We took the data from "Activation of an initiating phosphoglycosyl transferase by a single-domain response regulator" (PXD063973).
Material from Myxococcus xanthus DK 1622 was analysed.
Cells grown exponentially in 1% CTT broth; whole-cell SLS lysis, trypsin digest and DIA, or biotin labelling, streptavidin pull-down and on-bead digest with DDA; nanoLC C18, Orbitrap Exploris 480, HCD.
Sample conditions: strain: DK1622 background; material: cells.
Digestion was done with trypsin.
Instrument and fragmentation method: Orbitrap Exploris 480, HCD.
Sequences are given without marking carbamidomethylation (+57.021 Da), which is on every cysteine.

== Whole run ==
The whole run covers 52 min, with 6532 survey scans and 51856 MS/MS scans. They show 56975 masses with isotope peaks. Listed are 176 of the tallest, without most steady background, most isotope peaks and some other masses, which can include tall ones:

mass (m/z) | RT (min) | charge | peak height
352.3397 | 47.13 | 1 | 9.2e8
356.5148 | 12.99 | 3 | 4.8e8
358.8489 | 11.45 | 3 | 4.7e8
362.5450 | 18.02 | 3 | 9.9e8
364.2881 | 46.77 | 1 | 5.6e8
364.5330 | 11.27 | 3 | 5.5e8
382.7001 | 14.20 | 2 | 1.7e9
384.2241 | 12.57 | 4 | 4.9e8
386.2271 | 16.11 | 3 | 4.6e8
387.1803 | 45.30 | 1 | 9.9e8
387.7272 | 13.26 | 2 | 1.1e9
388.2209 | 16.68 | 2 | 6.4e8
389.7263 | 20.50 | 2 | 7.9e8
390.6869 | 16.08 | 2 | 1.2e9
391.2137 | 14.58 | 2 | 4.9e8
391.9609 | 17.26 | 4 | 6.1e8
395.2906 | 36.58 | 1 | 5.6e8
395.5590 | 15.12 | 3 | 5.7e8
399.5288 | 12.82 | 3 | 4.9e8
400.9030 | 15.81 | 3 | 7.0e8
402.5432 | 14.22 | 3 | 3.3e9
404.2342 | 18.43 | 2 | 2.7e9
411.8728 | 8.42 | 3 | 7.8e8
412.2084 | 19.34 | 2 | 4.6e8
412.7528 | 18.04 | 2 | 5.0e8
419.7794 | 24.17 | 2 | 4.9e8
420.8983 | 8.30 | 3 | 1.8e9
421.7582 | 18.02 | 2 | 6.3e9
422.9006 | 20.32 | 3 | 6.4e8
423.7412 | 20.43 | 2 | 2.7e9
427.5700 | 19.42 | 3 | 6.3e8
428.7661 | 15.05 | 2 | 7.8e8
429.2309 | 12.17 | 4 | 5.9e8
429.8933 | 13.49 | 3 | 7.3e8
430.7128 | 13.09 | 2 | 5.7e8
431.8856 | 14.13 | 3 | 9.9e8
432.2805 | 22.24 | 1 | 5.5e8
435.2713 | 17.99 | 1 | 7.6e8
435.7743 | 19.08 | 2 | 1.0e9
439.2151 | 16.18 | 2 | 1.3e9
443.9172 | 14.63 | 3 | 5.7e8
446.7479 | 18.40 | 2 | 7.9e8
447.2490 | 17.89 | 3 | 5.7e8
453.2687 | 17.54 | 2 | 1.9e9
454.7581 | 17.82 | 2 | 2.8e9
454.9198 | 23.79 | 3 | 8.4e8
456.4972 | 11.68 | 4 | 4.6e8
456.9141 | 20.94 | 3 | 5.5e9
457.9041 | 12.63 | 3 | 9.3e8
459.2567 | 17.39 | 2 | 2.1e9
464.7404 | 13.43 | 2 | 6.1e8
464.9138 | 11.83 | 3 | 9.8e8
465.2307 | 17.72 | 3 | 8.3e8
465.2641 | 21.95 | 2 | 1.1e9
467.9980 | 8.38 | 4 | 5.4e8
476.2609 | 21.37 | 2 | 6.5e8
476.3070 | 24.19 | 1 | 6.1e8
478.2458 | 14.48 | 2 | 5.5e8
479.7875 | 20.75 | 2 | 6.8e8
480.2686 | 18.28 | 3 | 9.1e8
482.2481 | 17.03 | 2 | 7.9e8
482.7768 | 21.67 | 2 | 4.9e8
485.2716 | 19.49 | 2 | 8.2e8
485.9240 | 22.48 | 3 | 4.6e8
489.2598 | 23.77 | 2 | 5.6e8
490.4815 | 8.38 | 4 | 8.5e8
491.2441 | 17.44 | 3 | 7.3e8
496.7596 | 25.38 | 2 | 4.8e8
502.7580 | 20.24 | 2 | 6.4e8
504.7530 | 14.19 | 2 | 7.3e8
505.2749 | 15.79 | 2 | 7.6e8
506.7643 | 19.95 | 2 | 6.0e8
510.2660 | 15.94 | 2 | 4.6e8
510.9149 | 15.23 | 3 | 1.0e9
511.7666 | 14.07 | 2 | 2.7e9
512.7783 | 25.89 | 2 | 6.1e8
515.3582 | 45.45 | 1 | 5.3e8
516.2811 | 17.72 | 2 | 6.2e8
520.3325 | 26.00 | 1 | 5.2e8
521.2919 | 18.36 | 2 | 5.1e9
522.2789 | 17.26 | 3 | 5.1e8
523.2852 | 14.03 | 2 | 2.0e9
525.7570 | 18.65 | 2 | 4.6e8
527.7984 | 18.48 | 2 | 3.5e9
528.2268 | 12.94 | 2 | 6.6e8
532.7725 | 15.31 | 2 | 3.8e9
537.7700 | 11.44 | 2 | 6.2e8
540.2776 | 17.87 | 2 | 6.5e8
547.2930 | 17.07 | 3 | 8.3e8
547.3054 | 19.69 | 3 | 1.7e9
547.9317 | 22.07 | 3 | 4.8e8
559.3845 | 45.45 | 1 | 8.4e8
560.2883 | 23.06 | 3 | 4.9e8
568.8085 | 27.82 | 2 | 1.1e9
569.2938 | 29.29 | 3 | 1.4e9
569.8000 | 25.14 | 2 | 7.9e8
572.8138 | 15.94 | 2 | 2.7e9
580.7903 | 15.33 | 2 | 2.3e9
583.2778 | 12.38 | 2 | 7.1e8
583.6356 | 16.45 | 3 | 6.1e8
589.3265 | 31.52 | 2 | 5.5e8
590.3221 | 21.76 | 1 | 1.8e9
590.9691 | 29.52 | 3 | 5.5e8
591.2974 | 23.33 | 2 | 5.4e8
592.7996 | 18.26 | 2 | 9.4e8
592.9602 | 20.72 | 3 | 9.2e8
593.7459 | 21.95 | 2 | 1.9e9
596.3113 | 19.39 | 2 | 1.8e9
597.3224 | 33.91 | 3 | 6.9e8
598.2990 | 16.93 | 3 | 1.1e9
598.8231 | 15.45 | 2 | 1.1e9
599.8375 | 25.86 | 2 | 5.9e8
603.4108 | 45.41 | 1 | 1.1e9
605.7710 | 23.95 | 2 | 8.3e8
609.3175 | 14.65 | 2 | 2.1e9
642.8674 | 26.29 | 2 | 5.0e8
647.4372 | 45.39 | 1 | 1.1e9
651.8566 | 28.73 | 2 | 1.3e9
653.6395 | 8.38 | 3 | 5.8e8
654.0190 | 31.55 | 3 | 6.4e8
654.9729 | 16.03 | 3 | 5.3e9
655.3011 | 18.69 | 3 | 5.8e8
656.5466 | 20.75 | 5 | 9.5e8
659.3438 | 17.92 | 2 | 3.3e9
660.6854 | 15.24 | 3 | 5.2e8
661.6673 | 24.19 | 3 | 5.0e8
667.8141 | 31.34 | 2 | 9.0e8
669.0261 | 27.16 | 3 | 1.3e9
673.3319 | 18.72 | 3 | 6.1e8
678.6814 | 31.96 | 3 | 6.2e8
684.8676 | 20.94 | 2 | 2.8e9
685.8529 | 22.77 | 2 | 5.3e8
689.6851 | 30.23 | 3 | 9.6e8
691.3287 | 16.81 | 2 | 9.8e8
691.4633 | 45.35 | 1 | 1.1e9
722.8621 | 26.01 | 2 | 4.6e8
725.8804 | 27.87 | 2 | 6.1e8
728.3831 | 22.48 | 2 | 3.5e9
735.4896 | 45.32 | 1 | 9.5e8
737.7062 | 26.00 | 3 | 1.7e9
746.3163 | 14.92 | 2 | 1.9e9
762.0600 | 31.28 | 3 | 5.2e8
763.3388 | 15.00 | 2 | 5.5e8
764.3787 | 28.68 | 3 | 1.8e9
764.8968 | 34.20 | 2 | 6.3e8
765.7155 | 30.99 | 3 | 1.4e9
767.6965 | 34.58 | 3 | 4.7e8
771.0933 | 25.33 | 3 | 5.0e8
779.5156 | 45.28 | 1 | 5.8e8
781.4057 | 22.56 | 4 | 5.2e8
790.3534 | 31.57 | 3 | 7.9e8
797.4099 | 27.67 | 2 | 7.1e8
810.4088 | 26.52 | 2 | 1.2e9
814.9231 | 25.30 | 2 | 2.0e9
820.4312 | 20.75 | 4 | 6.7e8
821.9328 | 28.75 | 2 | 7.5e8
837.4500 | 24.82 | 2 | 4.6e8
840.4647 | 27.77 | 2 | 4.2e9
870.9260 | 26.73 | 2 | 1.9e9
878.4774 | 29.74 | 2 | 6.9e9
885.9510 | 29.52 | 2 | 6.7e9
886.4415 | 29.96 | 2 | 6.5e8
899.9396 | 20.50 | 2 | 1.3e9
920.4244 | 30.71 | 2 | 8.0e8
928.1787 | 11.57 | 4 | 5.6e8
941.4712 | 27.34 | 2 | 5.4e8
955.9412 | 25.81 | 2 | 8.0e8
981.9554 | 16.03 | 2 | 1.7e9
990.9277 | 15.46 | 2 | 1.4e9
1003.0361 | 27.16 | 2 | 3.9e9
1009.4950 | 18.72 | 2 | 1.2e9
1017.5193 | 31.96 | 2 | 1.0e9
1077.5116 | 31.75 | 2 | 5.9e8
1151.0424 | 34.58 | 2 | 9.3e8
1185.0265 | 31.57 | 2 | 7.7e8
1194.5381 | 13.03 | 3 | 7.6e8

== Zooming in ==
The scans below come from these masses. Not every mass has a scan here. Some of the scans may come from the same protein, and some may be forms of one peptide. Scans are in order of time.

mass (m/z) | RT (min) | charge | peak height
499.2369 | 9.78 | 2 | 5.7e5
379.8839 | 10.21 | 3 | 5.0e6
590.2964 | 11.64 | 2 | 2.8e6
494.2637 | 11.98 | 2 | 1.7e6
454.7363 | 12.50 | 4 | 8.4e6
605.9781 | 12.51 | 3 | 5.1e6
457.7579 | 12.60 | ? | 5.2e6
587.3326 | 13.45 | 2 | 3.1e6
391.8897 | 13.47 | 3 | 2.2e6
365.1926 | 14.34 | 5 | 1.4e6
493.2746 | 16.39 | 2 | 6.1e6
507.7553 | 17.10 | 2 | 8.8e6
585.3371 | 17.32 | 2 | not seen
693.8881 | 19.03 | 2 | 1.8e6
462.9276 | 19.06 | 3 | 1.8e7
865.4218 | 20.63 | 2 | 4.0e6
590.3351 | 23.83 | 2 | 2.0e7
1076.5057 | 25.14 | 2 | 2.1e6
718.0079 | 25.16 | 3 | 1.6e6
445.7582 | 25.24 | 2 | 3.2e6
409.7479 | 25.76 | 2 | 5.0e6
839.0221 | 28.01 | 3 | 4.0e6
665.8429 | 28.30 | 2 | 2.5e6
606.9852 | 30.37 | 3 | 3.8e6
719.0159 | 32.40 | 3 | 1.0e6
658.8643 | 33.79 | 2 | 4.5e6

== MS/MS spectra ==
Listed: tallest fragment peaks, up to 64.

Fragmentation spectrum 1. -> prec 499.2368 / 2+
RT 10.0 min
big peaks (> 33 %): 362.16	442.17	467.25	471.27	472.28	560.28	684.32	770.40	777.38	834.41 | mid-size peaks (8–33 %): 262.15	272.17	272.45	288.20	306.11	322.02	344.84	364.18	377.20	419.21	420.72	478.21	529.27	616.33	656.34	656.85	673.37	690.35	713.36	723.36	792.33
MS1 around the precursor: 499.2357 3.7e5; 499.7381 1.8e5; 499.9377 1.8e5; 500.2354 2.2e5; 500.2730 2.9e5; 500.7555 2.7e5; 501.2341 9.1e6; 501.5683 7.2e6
Best hit: YGSAM[+15.9949]PVEK
Posterior probability: 99%
From: Phosphatidylserine decarboxylase proenzyme (psd, Q1D614)
Ions assigned: y4 (472.28) | y6 (690.35) | y7 (777.38) | y8 (834.41) | y8-CH4SO (770.40) | internal SAM[+15.9949] (306.11)

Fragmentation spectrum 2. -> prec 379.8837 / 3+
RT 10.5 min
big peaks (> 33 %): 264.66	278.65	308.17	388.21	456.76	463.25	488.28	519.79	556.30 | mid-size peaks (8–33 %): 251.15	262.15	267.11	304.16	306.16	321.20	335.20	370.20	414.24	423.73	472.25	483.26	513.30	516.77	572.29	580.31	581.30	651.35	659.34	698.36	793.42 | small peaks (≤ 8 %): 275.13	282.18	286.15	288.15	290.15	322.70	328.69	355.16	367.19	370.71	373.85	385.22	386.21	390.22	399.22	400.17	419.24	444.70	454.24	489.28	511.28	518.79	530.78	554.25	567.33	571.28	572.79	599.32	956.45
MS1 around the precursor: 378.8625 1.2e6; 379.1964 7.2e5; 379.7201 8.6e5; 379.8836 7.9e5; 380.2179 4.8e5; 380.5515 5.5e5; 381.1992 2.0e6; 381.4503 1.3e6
Best hit: no confident match

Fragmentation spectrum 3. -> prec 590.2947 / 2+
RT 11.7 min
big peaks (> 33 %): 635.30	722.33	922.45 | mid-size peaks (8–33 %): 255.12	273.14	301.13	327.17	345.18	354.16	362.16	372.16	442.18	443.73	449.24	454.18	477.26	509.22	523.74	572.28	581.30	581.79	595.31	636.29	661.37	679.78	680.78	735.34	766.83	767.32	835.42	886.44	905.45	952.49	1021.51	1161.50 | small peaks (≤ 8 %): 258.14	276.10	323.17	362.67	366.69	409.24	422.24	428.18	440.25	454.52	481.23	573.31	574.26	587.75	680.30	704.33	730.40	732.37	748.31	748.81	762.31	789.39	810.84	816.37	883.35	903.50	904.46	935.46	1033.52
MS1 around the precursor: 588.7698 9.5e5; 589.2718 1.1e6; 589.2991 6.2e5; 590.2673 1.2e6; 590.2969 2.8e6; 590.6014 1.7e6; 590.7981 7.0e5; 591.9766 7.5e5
Best hit: ASVSISGESGTGK
Posterior probability: 99%
From: Sigma-54 dependent DNA-binding reponse regulator Nla6 (nla6, Q1D552)
Ions assigned: y5 (449.24) | y7 (635.30) | y8 (722.33) | y9 (835.42) | y10 (922.45) | y11 (1021.51) | b3 (258.14) | b4 (345.18) | b4-H2O (327.17) | b5-H2O (440.25)

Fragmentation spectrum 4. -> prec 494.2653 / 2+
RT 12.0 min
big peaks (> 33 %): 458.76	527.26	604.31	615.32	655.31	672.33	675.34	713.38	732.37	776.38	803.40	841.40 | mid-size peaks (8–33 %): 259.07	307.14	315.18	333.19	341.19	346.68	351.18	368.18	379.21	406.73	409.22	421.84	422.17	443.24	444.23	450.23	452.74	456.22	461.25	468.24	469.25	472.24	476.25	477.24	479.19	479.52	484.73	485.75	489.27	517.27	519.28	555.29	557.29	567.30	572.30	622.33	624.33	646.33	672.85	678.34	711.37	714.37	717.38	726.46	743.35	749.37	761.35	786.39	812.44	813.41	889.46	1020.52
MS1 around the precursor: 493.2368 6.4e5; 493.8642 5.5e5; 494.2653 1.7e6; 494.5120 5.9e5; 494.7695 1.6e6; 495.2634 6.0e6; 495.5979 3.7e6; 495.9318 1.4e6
Best hit: ALAGASGVDAR
Posterior probability: 99%
From: ATP-dependent DNA helicase RecG (BHS09_16665, A0AAE6G0P4)
Ions assigned: y5 (517.27) | y6 (604.31) | y7 (675.34) | y8 (732.37) | y9 (803.40) | b10 (813.41) | y10-NH3^2 (450.23) | p-NH3^2 (485.75)

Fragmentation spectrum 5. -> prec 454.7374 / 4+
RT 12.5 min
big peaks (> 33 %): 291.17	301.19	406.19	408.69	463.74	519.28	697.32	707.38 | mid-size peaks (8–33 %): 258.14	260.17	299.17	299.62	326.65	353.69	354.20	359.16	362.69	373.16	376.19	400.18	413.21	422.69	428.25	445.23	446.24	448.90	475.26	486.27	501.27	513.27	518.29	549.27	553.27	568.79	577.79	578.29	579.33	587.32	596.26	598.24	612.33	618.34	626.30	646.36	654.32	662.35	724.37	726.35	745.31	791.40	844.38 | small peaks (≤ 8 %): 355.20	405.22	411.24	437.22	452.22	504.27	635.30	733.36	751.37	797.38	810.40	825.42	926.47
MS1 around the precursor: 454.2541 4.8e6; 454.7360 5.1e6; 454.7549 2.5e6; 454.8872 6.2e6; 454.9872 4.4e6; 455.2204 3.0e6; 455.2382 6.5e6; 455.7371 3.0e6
Best hit: IKAAYDEVTTHTGQPGK
Posterior probability: 99%
From: Phosphatidylserine decarboxylase proenzyme (psd, Q1D614)
Ions assigned: y3 (301.19) | y5 (486.27) | y6 (587.32) | y7 (724.37) | y7^2 (362.69) | y8 (825.42) | y8^2 (413.21) | y9 (926.47) | y9^2 (463.74) | y10^2 (513.27) | y11^2 (577.79) | y12^2 (635.30) | b6 (662.35) | b7 (791.40) | y4-H2O (411.24) | y7-H2O^2 (353.69) | y10-H2O^2 (504.27) | y11-H2O^2 (568.79) | y12-H2O^2 (626.30) | b8-NH3^2 (437.22) | y11^2 iso1 (578.29)
Looks chimeric with: KAEVPSPTTYNR (3+), giving b4 (428.25) | y3 (452.22) | y4 (553.27) | b6 (612.33) | y5 (654.32) | y6 (751.37)

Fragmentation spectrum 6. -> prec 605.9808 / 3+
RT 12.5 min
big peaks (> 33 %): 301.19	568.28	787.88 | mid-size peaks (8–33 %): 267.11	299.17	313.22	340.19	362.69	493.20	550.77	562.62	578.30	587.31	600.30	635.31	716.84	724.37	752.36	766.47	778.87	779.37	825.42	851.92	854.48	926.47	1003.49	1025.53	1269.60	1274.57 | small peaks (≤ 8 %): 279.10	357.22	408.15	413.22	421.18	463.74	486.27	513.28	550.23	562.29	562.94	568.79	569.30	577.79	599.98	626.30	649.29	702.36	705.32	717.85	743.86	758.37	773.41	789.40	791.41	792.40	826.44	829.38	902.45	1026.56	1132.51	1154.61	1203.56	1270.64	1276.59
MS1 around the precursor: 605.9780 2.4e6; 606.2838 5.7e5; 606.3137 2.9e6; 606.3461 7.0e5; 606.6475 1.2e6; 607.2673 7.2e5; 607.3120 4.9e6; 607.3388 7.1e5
Same neutral mass as scan 5, in a different charge state and at about the same time. The peaks in common include scan 5's y7^2, y8, y8^2, y9, y9^2, y10^2, y11^2 and y12^2.
Best hit: IKAAYDEVTTHTGQPGK
Posterior probability: 99%
From: Phosphatidylserine decarboxylase proenzyme (psd, Q1D614)
Ions assigned: y3 (301.19) | y5 (486.27) | y6 (587.31) | y7 (724.37) | y7^2 (362.69) | y8 (825.42) | y8^2 (413.22) | y9 (926.47) | y9^2 (463.74) | y10 (1025.53) | y10^2 (513.28) | y11^2 (577.79) | y12 (1269.60) | y12^2 (635.31) | y13^2 (716.84) | y14^2 (752.36) | y15^2 (787.88) | y16^2 (851.92) | y16^3 (568.28) | b3 (313.22) | b14^2 (758.37) | y6-H2O (569.30) | y11-H2O^2 (568.79) | y12-H2O^2 (626.30) | y15-H2O^2 (778.87) | y15-NH3^2 (779.37) | p-H2O^3 (599.98) | p-NH3^3 (600.30) | y11^2 iso1 (578.30)

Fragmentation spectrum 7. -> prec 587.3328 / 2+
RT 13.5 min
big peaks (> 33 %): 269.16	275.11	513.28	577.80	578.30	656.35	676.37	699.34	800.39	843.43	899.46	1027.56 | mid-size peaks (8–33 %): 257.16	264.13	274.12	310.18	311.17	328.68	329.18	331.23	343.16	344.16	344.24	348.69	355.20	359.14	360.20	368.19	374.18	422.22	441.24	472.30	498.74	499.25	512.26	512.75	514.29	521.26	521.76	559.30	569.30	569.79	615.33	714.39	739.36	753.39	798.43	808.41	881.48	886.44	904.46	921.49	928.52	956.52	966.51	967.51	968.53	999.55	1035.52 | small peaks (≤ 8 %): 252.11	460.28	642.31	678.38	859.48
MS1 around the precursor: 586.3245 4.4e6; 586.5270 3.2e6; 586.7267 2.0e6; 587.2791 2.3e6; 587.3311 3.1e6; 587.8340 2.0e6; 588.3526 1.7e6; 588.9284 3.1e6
Best hit: RANSVSVELAK
Posterior probability: 95%
From: Methyl accepting chemotaxis protein (mcp, Q1D8X3)
Ions assigned: y3 (331.23) | y4 (460.28) | b6 (615.33) | b7 (714.39) | b8 (843.43) | b8^2 (422.22) | b9 (956.52) | b10 (1027.56) | y9-H2O (928.52) | y10-H2O (999.55) | b7-H2O^2 (348.69)

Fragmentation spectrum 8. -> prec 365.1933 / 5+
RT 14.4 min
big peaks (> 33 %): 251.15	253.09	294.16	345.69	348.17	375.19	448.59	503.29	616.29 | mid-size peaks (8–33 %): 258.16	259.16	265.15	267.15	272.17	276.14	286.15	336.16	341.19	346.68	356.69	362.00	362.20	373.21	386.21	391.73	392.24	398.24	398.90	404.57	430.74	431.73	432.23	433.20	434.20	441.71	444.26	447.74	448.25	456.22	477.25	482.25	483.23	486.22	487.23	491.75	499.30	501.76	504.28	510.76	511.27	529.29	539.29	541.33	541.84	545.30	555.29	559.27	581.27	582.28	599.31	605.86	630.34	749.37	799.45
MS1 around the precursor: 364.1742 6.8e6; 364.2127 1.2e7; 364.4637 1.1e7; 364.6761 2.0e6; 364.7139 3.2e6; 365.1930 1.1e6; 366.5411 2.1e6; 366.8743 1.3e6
Best hit: no peptide assigned

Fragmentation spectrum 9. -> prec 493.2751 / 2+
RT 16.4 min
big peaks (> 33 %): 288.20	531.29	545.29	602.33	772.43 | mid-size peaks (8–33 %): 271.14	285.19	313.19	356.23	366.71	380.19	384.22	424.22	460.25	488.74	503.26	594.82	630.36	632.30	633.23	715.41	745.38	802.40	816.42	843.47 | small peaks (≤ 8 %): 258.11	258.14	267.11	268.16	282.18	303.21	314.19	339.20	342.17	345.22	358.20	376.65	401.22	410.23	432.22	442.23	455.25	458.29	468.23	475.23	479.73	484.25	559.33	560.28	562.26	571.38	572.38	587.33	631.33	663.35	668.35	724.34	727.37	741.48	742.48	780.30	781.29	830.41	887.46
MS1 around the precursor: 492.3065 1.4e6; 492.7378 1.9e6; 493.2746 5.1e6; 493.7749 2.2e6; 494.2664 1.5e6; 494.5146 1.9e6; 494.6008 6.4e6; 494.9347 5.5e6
Best hit: AAAGIAAGDLR
Posterior probability: 99%
From: Methyl accepting chemotaxis protein (mcp, Q1D8X3)
Ions assigned: y2 (288.20) | y4 (460.25) | y5 (531.29) | y6 (602.33) | y7 (715.41) | y8 (772.43) | y9 (843.47) | b4 (271.14) | b5 (384.22) | a5 (356.23) | internal AAGI (313.19)

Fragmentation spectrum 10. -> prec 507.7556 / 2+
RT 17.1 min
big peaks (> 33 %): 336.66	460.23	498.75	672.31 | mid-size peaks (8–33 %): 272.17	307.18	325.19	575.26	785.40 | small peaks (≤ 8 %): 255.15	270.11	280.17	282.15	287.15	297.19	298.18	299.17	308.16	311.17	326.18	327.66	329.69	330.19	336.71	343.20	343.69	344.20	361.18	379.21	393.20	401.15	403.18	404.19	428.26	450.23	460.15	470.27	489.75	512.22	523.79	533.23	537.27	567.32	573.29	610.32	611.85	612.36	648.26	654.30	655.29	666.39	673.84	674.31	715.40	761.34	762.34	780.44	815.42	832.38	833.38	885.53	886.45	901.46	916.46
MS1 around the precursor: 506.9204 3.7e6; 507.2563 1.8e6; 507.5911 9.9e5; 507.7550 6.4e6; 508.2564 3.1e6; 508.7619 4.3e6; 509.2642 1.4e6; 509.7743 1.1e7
Best hit: QTLPDGMPR
Posterior probability: 99%
From: Uncharacterized protein (MXAN_0454, Q1DF49)
Ions assigned: y2 (272.17) | y4 (460.23) | y5 (575.26) | y6 (672.31) | y6^2 (336.66) | y7 (785.40) | y7^2 (393.20) | y8 (886.45) | b3 (343.20) | y2-NH3 (255.15) | y6-H2O (654.30) | y6-NH3 (655.29) | y6-H2O^2 (327.66) | b3-H2O (325.19) | b5-H2O (537.27) | p-H2O^2 (498.75) | internal PDG (270.11) | internal PDGM (401.15)
Looks chimeric with: HGAHLGIALDGDADR (3+), giving y3 (361.18) | b4 (403.18) | y5 (533.23) | b6 (573.29) | y6 (648.26) | y7 (761.34) | y8 (832.38)

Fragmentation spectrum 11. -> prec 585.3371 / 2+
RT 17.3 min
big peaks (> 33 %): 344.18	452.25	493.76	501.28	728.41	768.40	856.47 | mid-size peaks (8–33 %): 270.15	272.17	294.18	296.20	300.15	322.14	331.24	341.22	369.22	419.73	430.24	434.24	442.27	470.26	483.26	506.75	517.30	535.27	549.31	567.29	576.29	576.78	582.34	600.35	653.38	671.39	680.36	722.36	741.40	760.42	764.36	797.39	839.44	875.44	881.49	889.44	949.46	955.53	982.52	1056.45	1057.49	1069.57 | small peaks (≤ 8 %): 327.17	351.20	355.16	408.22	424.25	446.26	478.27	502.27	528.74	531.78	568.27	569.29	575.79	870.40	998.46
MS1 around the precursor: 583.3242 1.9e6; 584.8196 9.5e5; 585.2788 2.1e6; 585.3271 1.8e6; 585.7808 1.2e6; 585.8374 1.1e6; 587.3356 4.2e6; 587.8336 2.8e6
Best hit: LTVQGAVAGTPR
Posterior probability: 99%
From: non-specific serine/threonine protein kinase (pkn1, Q1D3L4)
Ions assigned: y2 (272.17) | y4 (430.24) | y5 (501.28) | y6 (600.35) | y7 (671.39) | y8 (728.41) | y9 (856.47) | y10 (955.53) | y10^2 (478.27) | b4 (442.27) | y5-H2O (483.26) | y6-H2O (582.34) | y7-H2O (653.38) | y9-NH3 (839.44) | y9-H2O^2 (419.73) | b3-H2O (296.20) | b4-H2O (424.25) | internal AGTP (327.17)

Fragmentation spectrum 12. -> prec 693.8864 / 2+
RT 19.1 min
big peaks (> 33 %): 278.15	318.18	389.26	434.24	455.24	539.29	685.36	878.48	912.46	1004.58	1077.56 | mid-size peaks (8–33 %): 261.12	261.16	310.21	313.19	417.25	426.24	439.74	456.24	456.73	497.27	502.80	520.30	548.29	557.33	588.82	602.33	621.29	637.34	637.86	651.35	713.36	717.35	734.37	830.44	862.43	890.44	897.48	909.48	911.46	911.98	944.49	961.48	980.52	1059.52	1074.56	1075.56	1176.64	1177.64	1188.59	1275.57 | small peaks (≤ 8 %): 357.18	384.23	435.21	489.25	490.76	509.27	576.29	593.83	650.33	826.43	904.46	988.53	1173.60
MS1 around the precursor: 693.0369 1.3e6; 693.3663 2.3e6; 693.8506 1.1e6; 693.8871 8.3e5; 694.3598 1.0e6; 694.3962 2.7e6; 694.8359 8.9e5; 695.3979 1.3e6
Best hit: LPVPAPVHQAAMR
Posterior probability: 99%
From: Phosphatidylserine decarboxylase proenzyme (psd, Q1D614)
Ions assigned: y5 (576.29) | y6 (713.36) | y6^2 (357.18) | y8 (909.48) | y8^2 (455.24) | y9 (980.52) | y9^2 (490.76) | y10 (1077.56) | y10^2 (539.29) | y11 (1176.64) | y11^2 (588.82) | y12^2 (637.34) | b3 (310.21) | b4-H2O (389.26) | b10-NH3^2 (497.27) | y11 iso1 (1177.64)
Looks chimeric with: ISEDNLDIENAR (2+), giving y4 (489.25) | y5 (602.33) | y6 (717.35) | y7 (830.44) | y8 (944.49)

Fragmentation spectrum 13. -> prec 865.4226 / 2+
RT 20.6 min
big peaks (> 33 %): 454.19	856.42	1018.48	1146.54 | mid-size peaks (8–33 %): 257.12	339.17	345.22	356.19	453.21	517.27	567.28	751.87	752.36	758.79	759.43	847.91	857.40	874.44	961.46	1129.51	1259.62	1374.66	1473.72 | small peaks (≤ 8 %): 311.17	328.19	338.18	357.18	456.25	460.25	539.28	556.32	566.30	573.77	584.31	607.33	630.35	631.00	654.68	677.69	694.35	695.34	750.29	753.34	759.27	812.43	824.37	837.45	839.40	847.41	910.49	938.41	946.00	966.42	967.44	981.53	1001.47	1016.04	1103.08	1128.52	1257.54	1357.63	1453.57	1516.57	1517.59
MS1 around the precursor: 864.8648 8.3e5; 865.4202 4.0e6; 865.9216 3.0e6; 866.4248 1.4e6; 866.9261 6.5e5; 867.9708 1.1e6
Best hit: QQVDLQGSDEIGDVAR
Posterior probability: 99%
From: Methyl accepting chemotaxis protein (mcp, Q1D8X3)
Ions assigned: y3 (345.22) | y4 (460.25) | y5 (517.27) | y8 (874.44) | y9 (961.46) | y10 (1018.48) | y11 (1146.54) | y11^2 (573.77) | y12 (1259.62) | y13 (1374.66) | y14 (1473.72) | b2 (257.12) | b3 (356.19) | b5 (584.31) | b8 (856.42) | y8-NH3 (857.40) | y11-NH3 (1129.51) | y13-NH3 (1357.63) | b3-H2O (338.18) | b3-NH3 (339.17) | b4-H2O (453.21) | b4-NH3 (454.19) | b5-H2O (566.30) | b5-NH3 (567.28) | b6-H2O (694.35) | b6-NH3 (695.34) | b7-NH3 (752.36) | b8-NH3 (839.40) | internal VDL (328.19) | internal DLQ (357.18) | internal QVDL (456.25)

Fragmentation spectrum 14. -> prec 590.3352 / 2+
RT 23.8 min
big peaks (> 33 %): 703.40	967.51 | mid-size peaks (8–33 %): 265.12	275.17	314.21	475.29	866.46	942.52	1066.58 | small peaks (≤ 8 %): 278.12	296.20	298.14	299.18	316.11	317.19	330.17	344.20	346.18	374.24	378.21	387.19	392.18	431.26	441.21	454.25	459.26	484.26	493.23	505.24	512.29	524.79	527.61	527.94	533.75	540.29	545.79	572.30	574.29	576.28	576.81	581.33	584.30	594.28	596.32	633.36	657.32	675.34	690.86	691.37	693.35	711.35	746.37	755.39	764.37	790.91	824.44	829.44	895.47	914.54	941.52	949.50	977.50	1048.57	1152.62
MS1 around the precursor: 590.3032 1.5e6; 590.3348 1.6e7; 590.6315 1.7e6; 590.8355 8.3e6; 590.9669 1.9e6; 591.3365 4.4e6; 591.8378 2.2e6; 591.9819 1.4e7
Best hit: LVTYLDTVAGK
Posterior probability: 99%
From: Phosphatidylserine decarboxylase proenzyme (psd, Q1D614)
Ions assigned: y3 (275.17) | y4 (374.24) | y5 (475.29) | y7 (703.40) | y8 (866.46) | y9 (967.51) | y9^2 (484.26) | y10 (1066.58) | b3 (314.21) | y6-H2O (572.30) | y9-H2O (949.50) | y10-H2O (1048.57) | b3-H2O (296.20) | b4-H2O (459.26) | p-H2O^2 (581.33) | internal TY (265.12) | internal LDT (330.17) | internal DTVA (387.19) | internal YLD (392.18) | internal TYLD (493.23)
Looks chimeric with: STAEDIEKALDAAHAAR (3+), giving y3 (317.19) | y4 (454.25) | y6 (596.32) | y7 (711.35) | y8 (824.44) | y9 (895.47) | y11 (1152.62)

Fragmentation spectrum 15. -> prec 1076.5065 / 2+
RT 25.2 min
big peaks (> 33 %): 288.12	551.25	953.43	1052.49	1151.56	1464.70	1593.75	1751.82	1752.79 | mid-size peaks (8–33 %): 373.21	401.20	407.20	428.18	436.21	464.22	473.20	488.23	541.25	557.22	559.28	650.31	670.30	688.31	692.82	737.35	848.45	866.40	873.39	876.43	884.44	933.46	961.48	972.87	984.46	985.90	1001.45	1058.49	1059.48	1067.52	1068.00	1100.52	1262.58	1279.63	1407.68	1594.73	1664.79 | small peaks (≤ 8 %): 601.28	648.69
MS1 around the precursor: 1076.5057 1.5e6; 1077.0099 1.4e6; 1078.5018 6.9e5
Best hit: SEALSAEGQQVVSESVSGMEK
Posterior probability: 99%
From: Methyl accepting chemotaxis protein (mcp, Q1D8X3)
Ions assigned: y3 (407.20) | y4 (464.22) | y5 (551.25) | y6 (650.31) | y7 (737.35) | y8 (866.40) | y9 (953.43) | y10 (1052.49) | y11 (1151.56) | y12 (1279.63) | y13 (1407.68) | y14 (1464.70) | y15 (1593.75) | y16 (1664.79) | y17 (1751.82) | b3 (288.12) | b4 (401.20) | b5 (488.23) | b6 (559.28) | b7 (688.31) | b9 (873.39) | b10 (1001.45) | b11 (1100.52) | y12-NH3 (1262.58) | b6-H2O (541.25) | b7-H2O (670.30) | a4 (373.21) | p-H2O^2 (1067.52) | p-NH3^2 (1068.00)

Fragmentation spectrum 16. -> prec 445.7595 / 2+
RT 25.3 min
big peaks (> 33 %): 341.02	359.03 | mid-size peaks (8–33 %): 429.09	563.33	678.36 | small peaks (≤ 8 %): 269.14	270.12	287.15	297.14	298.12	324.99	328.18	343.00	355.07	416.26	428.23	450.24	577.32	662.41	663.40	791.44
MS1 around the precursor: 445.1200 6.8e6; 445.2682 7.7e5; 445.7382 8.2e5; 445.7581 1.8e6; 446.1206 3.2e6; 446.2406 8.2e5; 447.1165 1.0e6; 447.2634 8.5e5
Best hit: VLDFGIAR
Posterior probability: 99%
From: non-specific serine/threonine protein kinase (pkn1, Q1D3L4)
Ions assigned: y4 (416.26) | y5 (563.33) | y6 (678.36) | y7 (791.44) | b3 (328.18)

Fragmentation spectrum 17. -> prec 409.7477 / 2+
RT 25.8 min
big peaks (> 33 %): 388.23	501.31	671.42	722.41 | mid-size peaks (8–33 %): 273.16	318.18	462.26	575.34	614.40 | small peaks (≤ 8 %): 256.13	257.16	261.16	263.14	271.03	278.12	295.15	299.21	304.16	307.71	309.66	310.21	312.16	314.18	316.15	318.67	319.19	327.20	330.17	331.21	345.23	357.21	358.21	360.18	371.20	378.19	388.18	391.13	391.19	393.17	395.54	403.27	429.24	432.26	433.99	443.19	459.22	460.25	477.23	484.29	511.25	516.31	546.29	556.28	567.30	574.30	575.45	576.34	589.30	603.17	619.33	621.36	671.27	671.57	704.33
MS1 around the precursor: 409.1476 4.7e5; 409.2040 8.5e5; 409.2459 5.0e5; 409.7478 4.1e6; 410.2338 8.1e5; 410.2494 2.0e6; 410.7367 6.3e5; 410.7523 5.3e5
Best hit: FGLLGGVR
Posterior probability: 99%
From: NADH-quinone oxidoreductase subunit H (nuoH, Q1D8S9)
Ions assigned: y3 (331.21) | y4 (388.23) | y5 (501.31) | y6 (614.40) | y6^2 (307.71) | y7 (671.42) | b3 (318.18) | y2-NH3 (257.16) | y3-NH3 (314.18) | y4-NH3 (371.20) | y5-NH3 (484.29) | internal LGGV (327.20)

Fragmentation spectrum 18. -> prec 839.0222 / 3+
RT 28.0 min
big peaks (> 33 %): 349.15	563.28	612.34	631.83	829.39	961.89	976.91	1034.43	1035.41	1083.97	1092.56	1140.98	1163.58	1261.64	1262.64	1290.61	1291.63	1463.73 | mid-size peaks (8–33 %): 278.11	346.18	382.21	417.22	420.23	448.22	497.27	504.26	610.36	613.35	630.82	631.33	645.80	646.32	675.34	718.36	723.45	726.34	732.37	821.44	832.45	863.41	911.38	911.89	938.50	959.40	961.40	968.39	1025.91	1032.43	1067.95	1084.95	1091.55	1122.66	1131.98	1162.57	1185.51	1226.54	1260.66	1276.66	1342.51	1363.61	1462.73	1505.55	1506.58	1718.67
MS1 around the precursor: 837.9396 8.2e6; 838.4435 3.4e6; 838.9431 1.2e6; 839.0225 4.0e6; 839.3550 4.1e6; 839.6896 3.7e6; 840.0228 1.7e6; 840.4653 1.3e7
Best hit: AYNVDMEEAEHSFEHYPTFAQ
Posterior probability: 90%
From: Phosphatidylserine decarboxylase proenzyme (psd, Q1D614)
Ions assigned: y5 (563.28) | y6 (726.34) | y7 (863.41) | y10 (1226.54) | y11 (1363.61) | y15^2 (911.38) | y17^2 (1034.43) | y18^2 (1083.97) | y19^2 (1140.98) | b3 (349.15) | b4 (448.22) | b16^2 (976.91) | y17-NH3^2 (1025.91) | y19-H2O^2 (1131.98) | b13-NH3 (1506.58) | b16-NH3^2 (968.39) | a4 (420.23) | internal PTF (346.18) | internal PTFA (417.22)

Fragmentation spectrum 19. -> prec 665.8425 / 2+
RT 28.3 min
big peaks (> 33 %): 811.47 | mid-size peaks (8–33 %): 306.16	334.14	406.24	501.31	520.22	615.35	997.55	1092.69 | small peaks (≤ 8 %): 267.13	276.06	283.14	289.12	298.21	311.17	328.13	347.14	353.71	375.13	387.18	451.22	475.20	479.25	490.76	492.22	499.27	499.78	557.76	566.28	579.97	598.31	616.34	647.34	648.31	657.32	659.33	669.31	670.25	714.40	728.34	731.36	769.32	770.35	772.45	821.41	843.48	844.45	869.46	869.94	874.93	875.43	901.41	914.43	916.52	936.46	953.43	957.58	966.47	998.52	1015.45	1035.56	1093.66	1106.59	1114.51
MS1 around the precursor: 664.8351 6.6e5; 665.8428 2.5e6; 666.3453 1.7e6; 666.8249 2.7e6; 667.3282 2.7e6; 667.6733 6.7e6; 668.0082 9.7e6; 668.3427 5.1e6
Best hit: GEFWPVNPASVK
Posterior probability: 90%
From: Phosphatidylserine decarboxylase proenzyme (psd, Q1D614)
Ions assigned: y5 (501.31) | y6 (615.35) | y7 (714.40) | y8 (811.47) | y8^2 (406.24) | y9 (997.55) | b3 (334.14) | b4 (520.22) | y9-NH3^2 (490.76) | a4 (492.22) | internal NPA (283.14) | internal PVN (311.17)

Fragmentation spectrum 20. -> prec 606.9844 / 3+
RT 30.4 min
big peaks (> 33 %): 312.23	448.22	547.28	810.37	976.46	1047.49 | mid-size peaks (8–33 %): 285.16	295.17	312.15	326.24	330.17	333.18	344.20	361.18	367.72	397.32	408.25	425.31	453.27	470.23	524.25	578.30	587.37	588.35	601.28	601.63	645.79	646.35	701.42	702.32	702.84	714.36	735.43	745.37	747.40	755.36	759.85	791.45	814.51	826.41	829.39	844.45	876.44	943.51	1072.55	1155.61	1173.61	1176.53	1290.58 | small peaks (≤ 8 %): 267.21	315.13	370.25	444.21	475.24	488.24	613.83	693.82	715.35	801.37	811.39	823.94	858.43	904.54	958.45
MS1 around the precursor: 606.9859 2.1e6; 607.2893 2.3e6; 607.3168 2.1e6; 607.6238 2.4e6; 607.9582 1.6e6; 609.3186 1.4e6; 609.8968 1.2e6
Best hit: ATSDLKEVVETVVSEGR
Posterior probability: 99%
From: Uncharacterized protein (MXAN_0454, Q1DF49)
Ions assigned: y3 (361.18) | y4 (448.22) | y5 (547.28) | y6 (646.35) | y7 (747.40) | y8 (876.44) | y15^2 (823.94) | b5 (488.24) | b7 (745.37) | b8 (844.45) | b9 (943.51) | b10 (1072.55) | b11 (1173.61) | y8-H2O (858.43) | b11-H2O^2 (578.30) | internal VET-H2O (312.15) | internal VET (330.17)
Looks chimeric with: SLTDINEAFDLMHEGK (3+), giving y3 (333.18) | y4 (470.23) | y5 (601.28) | y6 (714.36) | y7 (829.39) | y8 (976.46) | y9 (1047.49) | y10 (1176.53) | y11 (1290.58)

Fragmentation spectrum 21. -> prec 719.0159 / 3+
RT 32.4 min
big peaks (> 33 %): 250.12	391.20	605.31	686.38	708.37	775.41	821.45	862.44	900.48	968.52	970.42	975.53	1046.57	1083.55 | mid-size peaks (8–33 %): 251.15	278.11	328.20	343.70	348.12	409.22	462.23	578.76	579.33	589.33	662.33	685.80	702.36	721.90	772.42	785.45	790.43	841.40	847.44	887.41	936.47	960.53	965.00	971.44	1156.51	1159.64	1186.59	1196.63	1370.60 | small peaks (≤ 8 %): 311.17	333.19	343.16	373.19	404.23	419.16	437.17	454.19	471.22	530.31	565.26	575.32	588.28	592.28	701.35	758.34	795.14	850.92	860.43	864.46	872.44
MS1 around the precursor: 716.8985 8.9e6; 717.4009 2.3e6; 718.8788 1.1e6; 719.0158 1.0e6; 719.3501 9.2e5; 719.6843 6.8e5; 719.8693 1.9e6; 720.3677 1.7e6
Best hit: LGAEHDAFEWVDVPTALER
Posterior probability: 90%
From: Octanoyltransferase (lipB, Q9X6X4)
Ions assigned: y5 (589.33) | y6 (686.38) | y6^2 (343.70) | y7 (785.45) | y8 (900.48) | b9 (970.42) | b10 (1156.51) | b10^2 (578.76) | b12 (1370.60) | b12^2 (685.80)
Looks chimeric with: YDSAPATDGSGTALGWTVAWK (3+), giving y2 (333.19) | y3 (404.23) | b4 (437.17) | y7 (847.44) | y8 (960.53)

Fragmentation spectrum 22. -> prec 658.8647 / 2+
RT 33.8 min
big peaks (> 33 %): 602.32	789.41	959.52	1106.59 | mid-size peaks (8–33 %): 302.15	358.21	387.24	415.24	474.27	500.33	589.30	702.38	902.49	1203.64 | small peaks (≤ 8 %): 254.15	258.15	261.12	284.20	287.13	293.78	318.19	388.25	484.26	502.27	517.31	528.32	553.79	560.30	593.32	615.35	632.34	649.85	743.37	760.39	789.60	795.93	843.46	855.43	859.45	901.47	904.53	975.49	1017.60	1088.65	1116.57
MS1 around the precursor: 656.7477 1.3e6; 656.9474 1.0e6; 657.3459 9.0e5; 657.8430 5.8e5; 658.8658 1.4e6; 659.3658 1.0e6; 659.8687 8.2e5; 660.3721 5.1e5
Best hit: LPFGLSLDAVER
Posterior probability: 99%
From: Sigma-54 dependent DNA-binding reponse regulator Nla6 (nla6, Q1D552)
Ions assigned: y4 (474.27) | y5 (589.30) | y6 (702.38) | y7 (789.41) | y8 (902.49) | y9 (959.52) | y10 (1106.59) | y10^2 (553.79) | y11 (1203.64) | y11^2 (602.32) | b3 (358.21) | b4 (415.24) | b5 (528.32) | b6 (615.35) | b8 (843.46) | y2-NH3 (287.13) | y11-H2O^2 (593.32) | a4 (387.24) | a5 (500.33) | internal GLS (258.15) | internal PFG (302.15)
Looks chimeric with: MALQELGLPYVQDAAVTR (3+), giving y5 (517.31) | y6 (632.34) | b7 (743.37) | y7 (760.39) | b10 (1116.57)

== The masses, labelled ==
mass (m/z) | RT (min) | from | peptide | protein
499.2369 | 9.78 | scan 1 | YGSAM[+15.9949]PVEK | psd
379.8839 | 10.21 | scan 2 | unassigned | -
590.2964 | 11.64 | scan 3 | ASVSISGESGTGK | nla6
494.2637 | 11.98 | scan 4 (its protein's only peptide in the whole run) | ALAGASGVDAR | ATP-dependent DNA helicase RecG (A0AAE6G0P4) (rests on one peptide)
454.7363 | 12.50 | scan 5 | IKAAYDEVTTHTGQPGK | psd
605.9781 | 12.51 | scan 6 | IKAAYDEVTTHTGQPGK | psd
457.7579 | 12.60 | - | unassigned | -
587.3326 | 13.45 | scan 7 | RANSVSVELAK | mcp
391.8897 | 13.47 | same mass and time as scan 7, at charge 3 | RANSVSVELAK | mcp
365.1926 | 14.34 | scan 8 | unassigned | -
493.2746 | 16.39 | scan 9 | AAAGIAAGDLR | mcp
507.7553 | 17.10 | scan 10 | QTLPDGMPR | Uncharacterized protein (Q1DF49)
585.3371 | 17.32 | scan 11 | LTVQGAVAGTPR | pkn1
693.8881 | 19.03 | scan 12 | LPVPAPVHQAAMR | psd
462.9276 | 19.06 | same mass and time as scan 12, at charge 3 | LPVPAPVHQAAMR | psd
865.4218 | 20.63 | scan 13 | QQVDLQGSDEIGDVAR | mcp
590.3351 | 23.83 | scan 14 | LVTYLDTVAGK | psd
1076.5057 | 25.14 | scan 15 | SEALSAEGQQVVSESVSGMEK | mcp
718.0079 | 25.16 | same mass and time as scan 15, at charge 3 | SEALSAEGQQVVSESVSGMEK | mcp
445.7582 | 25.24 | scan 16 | VLDFGIAR | pkn1
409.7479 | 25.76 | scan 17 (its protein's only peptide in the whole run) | FGLLGGVR | nuoH (rests on one peptide)
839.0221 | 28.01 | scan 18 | AYNVDMEEAEHSFEHYPTFAQ | psd
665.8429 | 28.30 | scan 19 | GEFWPVNPASVK | psd
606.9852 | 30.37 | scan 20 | ATSDLKEVVETVVSEGR | Uncharacterized protein (Q1DF49)
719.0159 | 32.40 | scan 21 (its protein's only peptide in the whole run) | LGAEHDAFEWVDVPTALER | lipB (rests on one peptide)
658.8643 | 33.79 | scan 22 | LPFGLSLDAVER | nla6

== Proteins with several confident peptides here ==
- Scans 1, 5, 6, 12, 14, 18 and 19: 6 peptides of Phosphatidylserine decarboxylase proenzyme (psd, Q1D614). These scans cover residues 28-40, 45-65, 161-172, 184-194, 208-224 and 228-236 of its 280 residues.
- Scans 3 and 22: 2 peptides of Sigma-54 dependent DNA-binding reponse regulator Nla6 (nla6, Q1D552). These scans cover residues 165-177 and 400-411 of its 484 residues.
- Scans 7, 9, 13 and 15: 4 peptides of Methyl accepting chemotaxis protein (mcp, Q1D8X3). These scans cover residues 63-73, 221-247 and 326-346 of its 538 residues.
- Scans 10 and 20: 2 peptides of Uncharacterized protein (MXAN_0454, Q1DF49). These scans cover residues 65-73 and 96-112 of its 164 residues.
- Scans 11 and 16: 2 peptides of non-specific serine/threonine protein kinase (pkn1, Q1D3L4). These scans cover residues 153-160 and 168-179 of its 552 residues.